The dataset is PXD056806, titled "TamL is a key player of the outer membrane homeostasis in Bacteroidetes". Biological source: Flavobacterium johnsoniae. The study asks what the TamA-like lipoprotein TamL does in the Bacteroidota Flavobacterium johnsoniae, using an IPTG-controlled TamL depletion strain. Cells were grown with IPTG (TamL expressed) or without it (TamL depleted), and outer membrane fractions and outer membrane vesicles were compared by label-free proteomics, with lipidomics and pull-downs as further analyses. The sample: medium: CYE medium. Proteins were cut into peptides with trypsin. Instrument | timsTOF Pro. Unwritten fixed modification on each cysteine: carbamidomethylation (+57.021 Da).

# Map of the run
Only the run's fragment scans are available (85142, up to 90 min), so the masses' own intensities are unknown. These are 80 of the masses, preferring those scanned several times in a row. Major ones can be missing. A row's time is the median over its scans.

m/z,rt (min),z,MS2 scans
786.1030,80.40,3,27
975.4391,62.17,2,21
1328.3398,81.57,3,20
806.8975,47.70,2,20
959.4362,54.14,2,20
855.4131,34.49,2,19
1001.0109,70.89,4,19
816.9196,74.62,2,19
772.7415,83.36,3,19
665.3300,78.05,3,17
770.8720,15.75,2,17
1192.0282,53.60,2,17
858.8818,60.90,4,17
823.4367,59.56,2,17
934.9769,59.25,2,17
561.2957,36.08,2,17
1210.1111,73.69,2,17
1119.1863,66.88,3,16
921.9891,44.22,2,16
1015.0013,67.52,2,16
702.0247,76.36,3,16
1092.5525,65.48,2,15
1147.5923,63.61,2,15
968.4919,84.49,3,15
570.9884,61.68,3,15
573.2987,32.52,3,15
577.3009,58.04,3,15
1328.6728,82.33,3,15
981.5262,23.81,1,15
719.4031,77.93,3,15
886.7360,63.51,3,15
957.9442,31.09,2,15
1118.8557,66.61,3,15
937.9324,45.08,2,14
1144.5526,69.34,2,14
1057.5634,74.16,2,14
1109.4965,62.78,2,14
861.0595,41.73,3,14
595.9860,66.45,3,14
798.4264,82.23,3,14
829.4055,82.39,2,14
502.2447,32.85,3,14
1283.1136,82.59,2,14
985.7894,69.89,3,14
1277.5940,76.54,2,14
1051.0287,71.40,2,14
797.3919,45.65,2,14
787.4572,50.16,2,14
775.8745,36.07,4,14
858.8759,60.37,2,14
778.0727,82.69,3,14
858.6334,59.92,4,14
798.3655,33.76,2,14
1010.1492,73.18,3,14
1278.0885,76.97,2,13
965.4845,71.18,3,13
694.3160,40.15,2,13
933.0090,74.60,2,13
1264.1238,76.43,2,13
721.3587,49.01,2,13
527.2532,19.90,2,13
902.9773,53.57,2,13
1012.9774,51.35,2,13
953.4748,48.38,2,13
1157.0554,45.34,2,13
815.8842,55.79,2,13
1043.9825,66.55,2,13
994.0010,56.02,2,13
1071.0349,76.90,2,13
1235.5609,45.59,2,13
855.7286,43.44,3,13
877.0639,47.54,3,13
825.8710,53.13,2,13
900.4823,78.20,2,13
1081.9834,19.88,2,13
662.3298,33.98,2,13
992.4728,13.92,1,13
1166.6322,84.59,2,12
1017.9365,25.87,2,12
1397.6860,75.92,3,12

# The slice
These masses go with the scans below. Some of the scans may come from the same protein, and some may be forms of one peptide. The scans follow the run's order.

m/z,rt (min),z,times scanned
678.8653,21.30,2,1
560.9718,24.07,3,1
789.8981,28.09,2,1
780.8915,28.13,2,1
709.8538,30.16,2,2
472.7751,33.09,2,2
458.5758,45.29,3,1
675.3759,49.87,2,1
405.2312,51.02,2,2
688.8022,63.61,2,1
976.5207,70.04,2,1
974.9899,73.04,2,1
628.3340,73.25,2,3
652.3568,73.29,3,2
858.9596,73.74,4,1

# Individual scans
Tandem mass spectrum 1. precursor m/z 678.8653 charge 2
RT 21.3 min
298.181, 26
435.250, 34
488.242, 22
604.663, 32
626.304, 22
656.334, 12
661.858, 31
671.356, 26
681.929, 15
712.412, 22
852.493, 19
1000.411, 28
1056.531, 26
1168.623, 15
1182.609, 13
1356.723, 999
Fragment matches: y7(2+) 435.25 | b5 488.24 | b7 +PA 656.33 | b11 1182.61 | precursor 1356.72
Interpretation: TALSDPAIRQER
Conf.: fairly confident, 90%
From: Glycosidase (Fjoh_0171, A5FNK7)

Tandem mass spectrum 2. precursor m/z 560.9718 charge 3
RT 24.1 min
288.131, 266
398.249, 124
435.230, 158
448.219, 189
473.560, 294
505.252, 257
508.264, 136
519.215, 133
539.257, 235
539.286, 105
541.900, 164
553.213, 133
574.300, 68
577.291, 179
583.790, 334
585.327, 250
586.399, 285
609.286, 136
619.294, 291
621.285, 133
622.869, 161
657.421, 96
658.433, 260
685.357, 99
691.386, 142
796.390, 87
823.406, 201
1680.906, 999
Fragment matches: y6 586.40 | y7 +A 657.42 | b7 609.29 | b10(2+) +KGT 448.22 | b13(2+) +EAA 583.79 | y12-NH3(2+) 585.33 | b12-H2O(2+) 539.26
Interpretation: SGGVHGNKGTEAAIAAIK
Conf.: fairly confident, 90%
From: 6,7-dimethyl-8-ribityllumazine synthase (ribH, A5FNH3)

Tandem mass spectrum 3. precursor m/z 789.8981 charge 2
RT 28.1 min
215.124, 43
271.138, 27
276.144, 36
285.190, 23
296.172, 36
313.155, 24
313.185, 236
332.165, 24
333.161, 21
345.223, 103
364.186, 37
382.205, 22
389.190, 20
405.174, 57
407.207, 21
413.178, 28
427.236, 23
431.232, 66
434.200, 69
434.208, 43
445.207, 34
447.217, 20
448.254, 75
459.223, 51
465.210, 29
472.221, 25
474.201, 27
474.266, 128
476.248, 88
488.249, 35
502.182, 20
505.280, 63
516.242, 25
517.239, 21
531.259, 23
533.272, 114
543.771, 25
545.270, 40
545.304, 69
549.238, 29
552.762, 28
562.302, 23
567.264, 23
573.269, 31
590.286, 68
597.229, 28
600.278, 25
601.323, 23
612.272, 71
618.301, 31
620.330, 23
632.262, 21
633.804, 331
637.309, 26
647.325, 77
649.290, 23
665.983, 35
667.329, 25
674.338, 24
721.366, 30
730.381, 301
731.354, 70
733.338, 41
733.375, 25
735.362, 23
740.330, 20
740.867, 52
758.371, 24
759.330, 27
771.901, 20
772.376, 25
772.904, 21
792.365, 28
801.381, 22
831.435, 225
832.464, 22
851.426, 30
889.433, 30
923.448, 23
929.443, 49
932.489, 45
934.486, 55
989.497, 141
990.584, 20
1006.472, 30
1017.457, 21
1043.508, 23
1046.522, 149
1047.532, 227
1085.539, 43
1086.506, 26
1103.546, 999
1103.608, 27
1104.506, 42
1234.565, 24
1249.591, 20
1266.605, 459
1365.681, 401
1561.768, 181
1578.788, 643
Fragment matches: y3 +AVR 345.22 | y4 +E 474.27 | y5 +A 545.30 | y7 +GQ 730.38 | y8 +T 831.44 | y9 +T 932.49 | y10 +G 989.50 | y11 +G 1046.52 | y12 +G 1103.55 | y13 +Y 1266.61 | y13(2+) 633.80 | y14 +V 1365.68 | b3 +VNV 313.19 | b4 +Y 476.25 | b5 +G 533.27 | b6 +G 590.29 | b7 +G 647.33 | b13 1234.57 | y8-H2O(2+) 407.21 | y12-H2O 1085.54 | y12-NH3 1086.51 | y12-NH3(2+) 543.77 | y13-NH3 1249.59 | y14-H2O(2+) 674.34 | y15-H2O(2+) 731.35 | b4-NH3 459.22 | b5-NH3 516.24 | b6-NH3 573.27 | b11-NH3 1017.46 | a3 285.19 | a4 448.25 | a5 505.28 | a6 562.30 | precursor 1578.79 | int. NVYG 434.20
Interpretation: VNVYGGGTTGQAEAVR
Conf.: confident, 99%
From: Small ribosomal subunit protein uS9 (rpsI, A0A1M6R974)

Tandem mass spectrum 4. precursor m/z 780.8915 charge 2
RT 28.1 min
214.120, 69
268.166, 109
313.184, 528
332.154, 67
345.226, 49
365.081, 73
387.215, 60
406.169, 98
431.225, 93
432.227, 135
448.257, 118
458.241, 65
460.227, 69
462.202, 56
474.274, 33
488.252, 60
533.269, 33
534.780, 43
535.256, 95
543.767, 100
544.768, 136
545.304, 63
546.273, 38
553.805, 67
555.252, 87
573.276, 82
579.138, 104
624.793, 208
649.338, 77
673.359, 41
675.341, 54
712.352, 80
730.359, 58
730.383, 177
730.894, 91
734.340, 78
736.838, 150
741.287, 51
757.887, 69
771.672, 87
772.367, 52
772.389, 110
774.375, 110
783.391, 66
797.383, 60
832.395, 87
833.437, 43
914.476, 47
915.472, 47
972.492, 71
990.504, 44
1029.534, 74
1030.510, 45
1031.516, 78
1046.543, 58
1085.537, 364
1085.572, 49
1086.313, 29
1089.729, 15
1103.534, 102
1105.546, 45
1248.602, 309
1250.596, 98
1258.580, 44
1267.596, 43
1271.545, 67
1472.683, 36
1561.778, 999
Compared with scan 3, this peptide measures about 18.01 Da lighter. Shared peaks include scan 3's b3, b5, y3, y4, y5 and y7. Shifted by that mass, divided by the ion's charge: that scan's y9 to 914.48, y12 to 1085.54, y13 to 1248.60, y13(2+) to 624.79.
Fragment matches: y3 +AVR 345.23 | y4 +E 474.27 | y5 +A 545.30 | y6 +Q 673.36 | y7 +G 730.38 | y9 +T[-18.0106]T 914.48 | y12 +GGG 1085.54 | y13 +Y 1248.60 | y13(2+) 624.79 | b2 +VN 214.12 | b3 +V 313.18 | b5 +YG 533.27 | b8 +GGT[-18.0106] 730.36 | b4-H2O 458.24 | b6-NH3 573.28 | b8-H2O 712.35 | precursor-NH3(2+) 772.39 | y9 M+1 915.47
Interpretation: VNVYGGGT[-18.0106]TGQAEAVR
Conf.: tentative, 60%
Competing matches: VNVYGGGTT[-18.0106]GQAEAVR, doubtful, 30%
From: Small ribosomal subunit protein uS9 (rpsI, A0A1M6R974)

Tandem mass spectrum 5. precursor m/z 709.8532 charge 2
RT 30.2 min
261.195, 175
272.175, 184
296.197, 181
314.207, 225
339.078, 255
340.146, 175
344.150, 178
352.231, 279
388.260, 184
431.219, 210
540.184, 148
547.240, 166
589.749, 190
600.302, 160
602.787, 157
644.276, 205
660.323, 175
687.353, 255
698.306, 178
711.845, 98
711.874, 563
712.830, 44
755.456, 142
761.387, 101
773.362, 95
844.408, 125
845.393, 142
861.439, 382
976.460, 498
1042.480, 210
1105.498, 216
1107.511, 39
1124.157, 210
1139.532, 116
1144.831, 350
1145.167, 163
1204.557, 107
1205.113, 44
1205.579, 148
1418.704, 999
Fragment matches: y3 +QLK 388.26 | y7 861.44 | y7(2+) 431.22 | y8 +D 976.46 | y9 +E 1105.50 | y10 +V 1204.56 | y10(2+) 602.79 | b3 +ITV 314.21 | b7 773.36 | y7-NH3 844.41 | b3-H2O 296.20 | precursor 1418.70
Interpretation: ITVEDTNEEQLK
Conf.: confident, 99%
From: Alpha-1,2-mannosidase, putative (SAMN05444388_12123, A0A1M5VYE6)

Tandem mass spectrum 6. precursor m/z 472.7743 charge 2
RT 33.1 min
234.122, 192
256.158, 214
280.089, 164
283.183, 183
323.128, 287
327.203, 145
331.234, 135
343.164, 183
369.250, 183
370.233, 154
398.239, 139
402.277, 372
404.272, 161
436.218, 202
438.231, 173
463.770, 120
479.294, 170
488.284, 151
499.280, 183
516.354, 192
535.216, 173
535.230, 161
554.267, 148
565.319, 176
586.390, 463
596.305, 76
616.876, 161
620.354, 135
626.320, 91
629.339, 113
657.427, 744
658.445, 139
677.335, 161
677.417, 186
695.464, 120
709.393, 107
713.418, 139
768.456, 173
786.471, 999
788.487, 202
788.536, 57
Fragment matches: y3 +AIK 331.23 | y6 +AIA 586.39 | y7 +A 657.43 | y8 +E 786.47 | y8-H2O 768.46 | b7-H2O 596.31 | precursor-H2O(2+) 463.77 | int. AAIA 327.20 | int. IAAI 369.25
Interpretation: GTEAAIAAIK
Conf.: confident, 99%
From: 6,7-dimethyl-8-ribityllumazine synthase (ribH, A5FNH3)

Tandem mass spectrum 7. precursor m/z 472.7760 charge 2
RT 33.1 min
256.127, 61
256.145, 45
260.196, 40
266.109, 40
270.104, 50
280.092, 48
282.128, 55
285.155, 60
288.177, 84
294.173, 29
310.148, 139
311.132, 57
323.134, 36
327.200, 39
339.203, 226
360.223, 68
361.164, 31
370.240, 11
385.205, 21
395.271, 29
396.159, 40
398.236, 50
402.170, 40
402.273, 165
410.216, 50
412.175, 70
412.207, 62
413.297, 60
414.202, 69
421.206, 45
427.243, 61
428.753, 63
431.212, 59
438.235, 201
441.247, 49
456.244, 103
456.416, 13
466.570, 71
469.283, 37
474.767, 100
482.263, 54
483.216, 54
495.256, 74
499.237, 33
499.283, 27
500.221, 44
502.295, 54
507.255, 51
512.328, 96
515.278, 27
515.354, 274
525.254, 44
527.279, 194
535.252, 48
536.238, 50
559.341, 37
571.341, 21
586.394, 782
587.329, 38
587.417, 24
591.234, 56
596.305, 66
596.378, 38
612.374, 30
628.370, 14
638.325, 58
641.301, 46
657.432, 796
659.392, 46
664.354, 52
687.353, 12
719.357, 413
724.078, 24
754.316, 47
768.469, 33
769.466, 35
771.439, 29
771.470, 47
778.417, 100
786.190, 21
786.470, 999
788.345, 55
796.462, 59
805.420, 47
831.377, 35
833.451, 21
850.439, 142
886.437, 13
The same precursor as scan 6 and at about the same time. Recurring here: that scan's y6, y7 and y8.
Fragment matches: y2 +IK 260.20 | y4 +AA 402.27 | y5 +I 515.35 | y6 +A 586.39 | y7 +A 657.43 | y8 +E 786.47 | y8-H2O 768.47 | b3-H2O 270.10 | b5-H2O 412.18 | b7-H2O 596.31
Interpretation: GTEAAIAAIK
Conf.: confident, 99%
From: 6,7-dimethyl-8-ribityllumazine synthase (ribH, A5FNH3)

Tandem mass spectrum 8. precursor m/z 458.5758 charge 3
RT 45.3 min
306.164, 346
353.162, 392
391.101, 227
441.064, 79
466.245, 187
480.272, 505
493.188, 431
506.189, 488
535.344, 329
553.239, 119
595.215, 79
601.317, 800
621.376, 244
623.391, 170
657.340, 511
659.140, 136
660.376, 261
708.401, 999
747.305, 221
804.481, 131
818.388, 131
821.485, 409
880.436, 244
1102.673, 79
Fragment matches: y6 708.40 | y7 +I 821.49 | y11(2+) 601.32 | b6 553.24
Interpretation: ATGEGHISSIVFR
Conf.: fairly confident, 90%
From: Glycosidase (Fjoh_0171, A5FNK7)

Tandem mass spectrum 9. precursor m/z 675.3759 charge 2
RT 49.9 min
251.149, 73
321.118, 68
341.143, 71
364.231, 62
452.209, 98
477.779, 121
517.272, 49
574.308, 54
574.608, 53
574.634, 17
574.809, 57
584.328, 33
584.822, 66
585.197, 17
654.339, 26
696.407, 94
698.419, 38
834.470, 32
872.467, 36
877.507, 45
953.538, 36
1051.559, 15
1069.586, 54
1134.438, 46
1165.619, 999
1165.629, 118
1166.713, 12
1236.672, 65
Fragment matches: y6 696.41 | y9 +GSI 953.54 | y11 +PD 1165.62 | y12 +A 1236.67 | b7 654.34 | y10-NH3 1051.56 | y11-H2O(2+) 574.31 | y11-NH3(2+) 574.81 | int. IH 251.15 | int. APDG 341.14 | int. IIH 364.23
Interpretation: IAPDGSIIHIGEK
Conf.: fairly confident, 90%
From: Oxygen sensor histidine kinase NreB (BKM63_22330, A0A1J7BLN3)

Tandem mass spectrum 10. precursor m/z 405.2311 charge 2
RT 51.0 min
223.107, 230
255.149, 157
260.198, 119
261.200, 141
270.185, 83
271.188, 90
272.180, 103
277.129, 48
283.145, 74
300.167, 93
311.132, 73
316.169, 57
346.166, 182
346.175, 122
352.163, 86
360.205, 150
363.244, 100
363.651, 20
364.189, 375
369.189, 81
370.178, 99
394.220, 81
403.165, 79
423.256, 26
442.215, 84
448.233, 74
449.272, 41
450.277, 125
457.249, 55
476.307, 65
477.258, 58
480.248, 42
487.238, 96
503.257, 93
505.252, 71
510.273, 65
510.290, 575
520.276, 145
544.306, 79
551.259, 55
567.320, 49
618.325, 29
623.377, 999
Fragment matches: y2 +IK 260.20 | y3 +Y 423.26 | y4 +S 510.29 | y5 +L 623.38 | y6-H2O(2+) 360.21 | int. LSY-H2O 346.18 | int. LSY 364.19
Interpretation: ANLSYIK selected as M+1
Conf.: tentative, 60%

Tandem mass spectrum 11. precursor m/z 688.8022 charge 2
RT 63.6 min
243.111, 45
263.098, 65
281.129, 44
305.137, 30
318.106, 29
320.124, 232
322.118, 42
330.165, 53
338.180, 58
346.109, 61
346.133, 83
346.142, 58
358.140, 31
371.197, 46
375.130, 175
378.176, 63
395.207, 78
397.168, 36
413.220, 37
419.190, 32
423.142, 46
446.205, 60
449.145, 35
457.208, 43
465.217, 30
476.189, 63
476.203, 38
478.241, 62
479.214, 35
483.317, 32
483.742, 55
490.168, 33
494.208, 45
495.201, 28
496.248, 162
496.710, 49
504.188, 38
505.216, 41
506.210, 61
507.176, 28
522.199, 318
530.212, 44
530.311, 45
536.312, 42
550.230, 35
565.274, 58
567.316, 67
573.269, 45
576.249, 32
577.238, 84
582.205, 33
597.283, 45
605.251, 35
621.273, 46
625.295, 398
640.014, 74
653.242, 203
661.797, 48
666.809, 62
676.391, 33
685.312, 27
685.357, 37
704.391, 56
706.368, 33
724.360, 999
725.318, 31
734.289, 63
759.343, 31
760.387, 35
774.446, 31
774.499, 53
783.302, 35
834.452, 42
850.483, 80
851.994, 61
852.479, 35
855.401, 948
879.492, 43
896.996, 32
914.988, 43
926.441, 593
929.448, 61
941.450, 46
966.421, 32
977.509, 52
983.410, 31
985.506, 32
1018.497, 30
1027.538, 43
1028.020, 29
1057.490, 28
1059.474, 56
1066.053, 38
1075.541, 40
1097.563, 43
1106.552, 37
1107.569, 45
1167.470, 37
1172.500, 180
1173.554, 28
Fragment matches: y2 +YR 338.18 | y3 +G 395.21 | y4 +T 496.25 | y5 +E 625.30 | y6 +V 724.36 | y7 +M 855.40 | y8 +A 926.44 | y9 +M 1057.49 | y10 +D 1172.50 | b3 +GFD 320.12 | b5 +MA 522.20 | b6 +M 653.24 | y3-NH3 378.18 | y4-H2O 478.24 | b5-H2O 504.19 | b7-H2O 734.29 | a5 494.21 | int. VET 330.17
Interpretation: GFDMAMVETGYR
Conf.: confident, 99%
From: Hypothetical lipoprotein (Fjoh_2993, A5FFK2)

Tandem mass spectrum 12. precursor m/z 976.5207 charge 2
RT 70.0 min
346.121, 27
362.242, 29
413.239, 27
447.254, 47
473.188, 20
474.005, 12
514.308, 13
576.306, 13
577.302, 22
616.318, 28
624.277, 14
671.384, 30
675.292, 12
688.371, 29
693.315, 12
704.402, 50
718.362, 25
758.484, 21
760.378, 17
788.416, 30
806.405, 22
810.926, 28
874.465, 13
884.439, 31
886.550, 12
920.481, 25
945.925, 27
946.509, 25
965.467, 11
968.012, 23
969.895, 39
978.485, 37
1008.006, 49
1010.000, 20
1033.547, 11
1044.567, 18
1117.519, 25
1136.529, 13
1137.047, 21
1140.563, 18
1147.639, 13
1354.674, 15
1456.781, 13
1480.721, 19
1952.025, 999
Fragment matches: y4 447.25 | y5 +E 576.31 | y6 +K 704.40 | y8 +EI 946.51 | y9 +S 1033.55 | y15(2+) 884.44 | b6 693.32 | b7 +I 806.41 | b6-H2O 675.29 | b10-H2O 1117.52 | precursor-NH3(2+) 968.01 | precursor 1952.03
Interpretation: LAYDTEILSEIKENSVK
Conf.: tentative, 45%
Competing matches: LAYDTEIISEIKENSVK, tentative, 45%
From: Oxygen sensor histidine kinase NreB (BKM63_22330, A0A1J7BLN3)

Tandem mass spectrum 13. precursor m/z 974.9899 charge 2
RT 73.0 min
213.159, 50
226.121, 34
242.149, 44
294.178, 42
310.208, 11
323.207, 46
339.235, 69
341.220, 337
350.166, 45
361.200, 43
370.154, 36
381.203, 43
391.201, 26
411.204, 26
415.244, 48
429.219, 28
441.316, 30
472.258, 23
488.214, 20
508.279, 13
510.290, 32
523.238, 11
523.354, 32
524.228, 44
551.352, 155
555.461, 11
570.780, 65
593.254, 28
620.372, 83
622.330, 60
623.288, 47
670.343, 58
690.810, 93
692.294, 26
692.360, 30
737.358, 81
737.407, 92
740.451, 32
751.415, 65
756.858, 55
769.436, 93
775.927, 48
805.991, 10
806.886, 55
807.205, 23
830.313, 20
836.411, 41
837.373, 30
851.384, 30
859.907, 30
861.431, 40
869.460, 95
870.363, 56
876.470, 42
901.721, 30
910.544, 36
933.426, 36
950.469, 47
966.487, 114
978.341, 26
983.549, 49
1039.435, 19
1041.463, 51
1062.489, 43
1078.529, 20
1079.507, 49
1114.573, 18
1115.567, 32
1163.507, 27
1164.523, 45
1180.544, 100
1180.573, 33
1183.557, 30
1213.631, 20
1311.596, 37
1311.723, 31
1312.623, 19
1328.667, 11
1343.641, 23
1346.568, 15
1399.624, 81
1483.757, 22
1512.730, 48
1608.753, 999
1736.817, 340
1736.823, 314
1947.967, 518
Fragment matches: y4 508.28 | y5 +N 622.33 | y6 +N[+0.9840] 737.36 | y7 +V 836.41 | y8 +N 950.47 | y9 +E 1079.51 | y10 +T 1180.54 | y11 +M 1311.60 | y14 +PLS 1608.75 | y15 +Q 1736.82 | b2 +VL 213.16 | b3 +Q 341.22 | b5 +PL 551.35 | b7 +SM 769.44 | y8-NH3 933.43 | y9-NH3 1062.49 | y10-NH3 1163.51 | y12-H2O(2+) 690.81 | y15-H2O(2+) 859.91 | b3-H2O 323.21 | b6-H2O 620.37 | b7-H2O 751.42 | precursor-NH3(2+) 966.49 | int. QP 226.12 | int. LQ 242.15 | int. PLSM 429.22
Interpretation: VLQPLSMTENVN[+0.9840]NFDVK
Conf.: fairly confident, 90%
Competing matches: VLQPLSMTENVNN[+0.9840]FDVK, doubtful, 10%
From: Small ribosomal subunit protein uS9 (rpsI, A0A1M6R974)

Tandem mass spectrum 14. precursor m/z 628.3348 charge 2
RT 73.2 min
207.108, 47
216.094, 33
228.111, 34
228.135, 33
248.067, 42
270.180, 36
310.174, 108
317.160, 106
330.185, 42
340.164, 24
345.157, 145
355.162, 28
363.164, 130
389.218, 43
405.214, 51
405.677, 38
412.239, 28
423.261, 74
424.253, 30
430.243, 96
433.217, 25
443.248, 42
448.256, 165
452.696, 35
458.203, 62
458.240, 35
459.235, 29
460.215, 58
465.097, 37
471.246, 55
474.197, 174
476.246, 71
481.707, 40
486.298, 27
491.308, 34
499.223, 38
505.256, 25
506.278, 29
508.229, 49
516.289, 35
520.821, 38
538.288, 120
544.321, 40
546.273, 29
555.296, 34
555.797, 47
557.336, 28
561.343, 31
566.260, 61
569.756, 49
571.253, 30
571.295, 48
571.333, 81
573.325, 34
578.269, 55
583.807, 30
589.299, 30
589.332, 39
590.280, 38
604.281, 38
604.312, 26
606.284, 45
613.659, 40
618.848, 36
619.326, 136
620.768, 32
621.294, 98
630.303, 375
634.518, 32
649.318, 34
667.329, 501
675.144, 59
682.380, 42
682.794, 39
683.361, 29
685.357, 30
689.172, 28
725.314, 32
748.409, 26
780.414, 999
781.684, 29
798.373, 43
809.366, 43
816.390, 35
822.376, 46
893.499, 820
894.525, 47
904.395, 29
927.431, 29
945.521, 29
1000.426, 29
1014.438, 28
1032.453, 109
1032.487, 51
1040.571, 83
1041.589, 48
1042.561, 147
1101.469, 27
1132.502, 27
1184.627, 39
Fragment matches: y2 +YK 310.17 | y3 +L 423.26 | y4 +D 538.29 | y5 +E 667.33 | y6 +I 780.41 | y7 +L 893.50 | y8 +F 1040.57 | y10 +GS 1184.63 | b3 +AGS 216.09 | b4 +F 363.16 | b5 +L 476.25 | b6 +I 589.33 | y5-H2O 649.32 | y9-H2O(2+) 555.30 | y9-NH3(2+) 555.80 | y10-H2O(2+) 583.81 | b4-H2O 345.16 | b5-H2O 458.24 | b6-H2O 571.33 | a5 448.26 | a6 561.34 | precursor-H2O(2+) 619.33 | int. GSFL 405.21 | int. LIED 471.25
Interpretation: AGSFLIEDLYK
Conf.: confident, 99%
From: NADH dehydrogenase subunit M (SAMN05444388_101716, A0A1M5H613)

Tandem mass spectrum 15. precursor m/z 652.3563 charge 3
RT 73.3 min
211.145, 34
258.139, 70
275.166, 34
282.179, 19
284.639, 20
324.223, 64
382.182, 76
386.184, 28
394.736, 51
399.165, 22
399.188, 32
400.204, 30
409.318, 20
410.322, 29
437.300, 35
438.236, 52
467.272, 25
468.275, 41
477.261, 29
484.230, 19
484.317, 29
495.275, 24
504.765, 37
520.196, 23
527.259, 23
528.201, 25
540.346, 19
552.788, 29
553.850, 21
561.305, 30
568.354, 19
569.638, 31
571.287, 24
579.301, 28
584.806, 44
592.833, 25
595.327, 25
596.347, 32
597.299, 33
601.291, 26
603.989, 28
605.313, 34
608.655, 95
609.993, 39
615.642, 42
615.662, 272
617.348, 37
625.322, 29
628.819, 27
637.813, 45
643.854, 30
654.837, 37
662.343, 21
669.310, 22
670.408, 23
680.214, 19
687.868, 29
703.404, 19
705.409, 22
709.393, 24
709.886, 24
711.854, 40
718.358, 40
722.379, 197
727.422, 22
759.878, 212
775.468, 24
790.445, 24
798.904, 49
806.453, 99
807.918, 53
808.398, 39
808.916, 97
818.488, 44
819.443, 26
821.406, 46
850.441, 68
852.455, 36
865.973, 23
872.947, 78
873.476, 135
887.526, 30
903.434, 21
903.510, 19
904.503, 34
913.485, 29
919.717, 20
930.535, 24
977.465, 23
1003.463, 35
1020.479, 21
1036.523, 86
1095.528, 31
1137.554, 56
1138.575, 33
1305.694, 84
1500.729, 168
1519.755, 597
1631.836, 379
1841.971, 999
Fragment matches: y2 +QK 275.17 | y3 +Y 438.24 | y6 +ANV 722.38 | y7 +Q 850.44 | y8 +W 1036.52 | y9 +T 1137.55 | y10(2+) +H 637.81 | y12(2+) +PF 759.88 | y13 +I 1631.84 | y14(2+) +I 872.95 | y15 +P 1841.97 | b2 +IP 211.15 | b3 +I 324.22 | b7 818.49 | b10(2+) +TWQ 617.35 | b12(2+) +AN 709.89 | y10-H2O(2+) 628.82 | y12-H2O 1500.73 | y13-NH3(2+) 807.92 | b11-H2O(2+) 643.85 | int. FHT 386.18 | int. IPFH 495.28 | int. PFHTW 669.31 | int. PIIPFH 705.41
Interpretation: IPIIPFHTWQANVYQK
Conf.: confident, 99%
From: NADH dehydrogenase subunit M (SAMN05444388_101716, A0A1M5H613)

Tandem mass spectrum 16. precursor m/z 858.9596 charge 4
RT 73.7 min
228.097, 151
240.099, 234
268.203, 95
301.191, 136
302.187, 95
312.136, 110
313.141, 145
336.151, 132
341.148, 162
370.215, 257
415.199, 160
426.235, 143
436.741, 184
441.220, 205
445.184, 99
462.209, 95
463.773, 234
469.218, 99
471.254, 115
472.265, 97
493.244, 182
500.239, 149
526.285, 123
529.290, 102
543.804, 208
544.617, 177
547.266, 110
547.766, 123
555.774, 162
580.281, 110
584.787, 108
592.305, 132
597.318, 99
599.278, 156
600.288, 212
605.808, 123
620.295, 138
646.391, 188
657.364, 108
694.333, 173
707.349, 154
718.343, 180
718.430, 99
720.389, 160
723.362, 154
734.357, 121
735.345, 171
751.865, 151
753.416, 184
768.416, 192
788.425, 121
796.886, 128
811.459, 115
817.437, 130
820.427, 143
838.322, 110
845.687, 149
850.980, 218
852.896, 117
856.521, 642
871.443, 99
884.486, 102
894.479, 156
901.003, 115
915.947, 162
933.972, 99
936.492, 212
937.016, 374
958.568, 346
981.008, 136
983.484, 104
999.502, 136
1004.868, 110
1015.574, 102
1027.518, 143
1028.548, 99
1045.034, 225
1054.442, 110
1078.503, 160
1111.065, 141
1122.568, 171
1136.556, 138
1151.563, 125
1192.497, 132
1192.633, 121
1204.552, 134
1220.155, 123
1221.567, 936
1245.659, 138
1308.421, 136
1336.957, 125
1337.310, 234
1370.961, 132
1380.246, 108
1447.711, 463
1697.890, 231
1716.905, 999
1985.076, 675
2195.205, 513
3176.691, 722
Fragment matches: y7 856.52 | y9(2+) +ET 543.80 | y17(2+) 936.49 | y18 +L 1985.08 | y20 +PL 2195.21 | y24(3+) 894.48 | y29 3176.69 | b4 415.20 | b10(2+) 555.77 | y12-NH3(2+) 720.39 | y16-NH3(2+) 884.49 | b2-NH3 240.10 | b7-H2O 734.36 | b7-NH3 735.35 | b10-NH3(2+) 547.27 | b11-NH3 1221.57 | precursor(2+) 1716.91 | int. SHPF 469.22 | b10-NH3(2+) M+1 547.77
Interpretation: QQASISHPFNQPLLSSGALQIEETPIKIEKE
Conf.: fairly confident, 90%
From: 6,7-dimethyl-8-ribityllumazine synthase (ribH, A5FNH3)

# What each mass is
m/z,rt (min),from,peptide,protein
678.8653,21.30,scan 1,TALSDPAIRQER,Glycosidase (A5FNK7)
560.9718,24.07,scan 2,SGGVHGNKGTEAAIAAIK,ribH
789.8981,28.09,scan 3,VNVYGGGTTGQAEAVR,rpsI
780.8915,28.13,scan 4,VNVYGGGT[-18.0106]TGQAEAVR (site uncertain),rpsI
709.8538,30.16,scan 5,ITVEDTNEEQLK,"Alpha-1,2-mannosidase, putative (A0A1M5VYE6)"
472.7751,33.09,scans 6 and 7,GTEAAIAAIK,ribH
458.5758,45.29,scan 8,ATGEGHISSIVFR,Glycosidase (A5FNK7)
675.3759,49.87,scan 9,IAPDGSIIHIGEK,Oxygen sensor histidine kinase NreB (A0A1J7BLN3)
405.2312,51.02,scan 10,ANLSYIK selected as M+1 (uncertain),-
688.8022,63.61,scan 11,GFDMAMVETGYR,Hypothetical lipoprotein (A5FFK2)
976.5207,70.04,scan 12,LAYDTEILSEIKENSVK (I or L uncertain),Oxygen sensor histidine kinase NreB (A0A1J7BLN3)
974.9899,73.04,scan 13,VLQPLSMTENVN[+0.9840]NFDVK (site uncertain),rpsI
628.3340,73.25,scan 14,AGSFLIEDLYK,NADH dehydrogenase subunit M (A0A1M5H613)
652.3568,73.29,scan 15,IPIIPFHTWQANVYQK,NADH dehydrogenase subunit M (A0A1M5H613)
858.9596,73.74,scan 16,QQASISHPFNQPLLSSGALQIEETPIKIEKE,ribH

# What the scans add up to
- Scans 1 and 8: 2 peptides of Glycosidase (Fjoh_0171, A5FNK7). These scans cover residues 139-151 and 222-233 of its 488 residues.
- Scans 2, 6, 7 and 16: 3 peptides of 6,7-dimethyl-8-ribityllumazine synthase (ribH, A5FNH3). These scans cover residues 137-154 and 160-190 of its 190 residues.
- Scans 3, 4 and 13: 2 peptides of Small ribosomal subunit protein uS9 (rpsI, A0A1M6R974). These scans cover residues 46-78 of its 128 residues.
- Scans 9 and 12: 2 peptides of Oxygen sensor histidine kinase NreB (BKM63_22330, A0A1J7BLN3). These scans cover residues 235-251 and 269-281 of its 602 residues.
- Scans 14 and 15: 2 peptides of NADH dehydrogenase subunit M (SAMN05444388_101716, A0A1M5H613). These scans cover residues 182-192 and 215-230 of its 483 residues.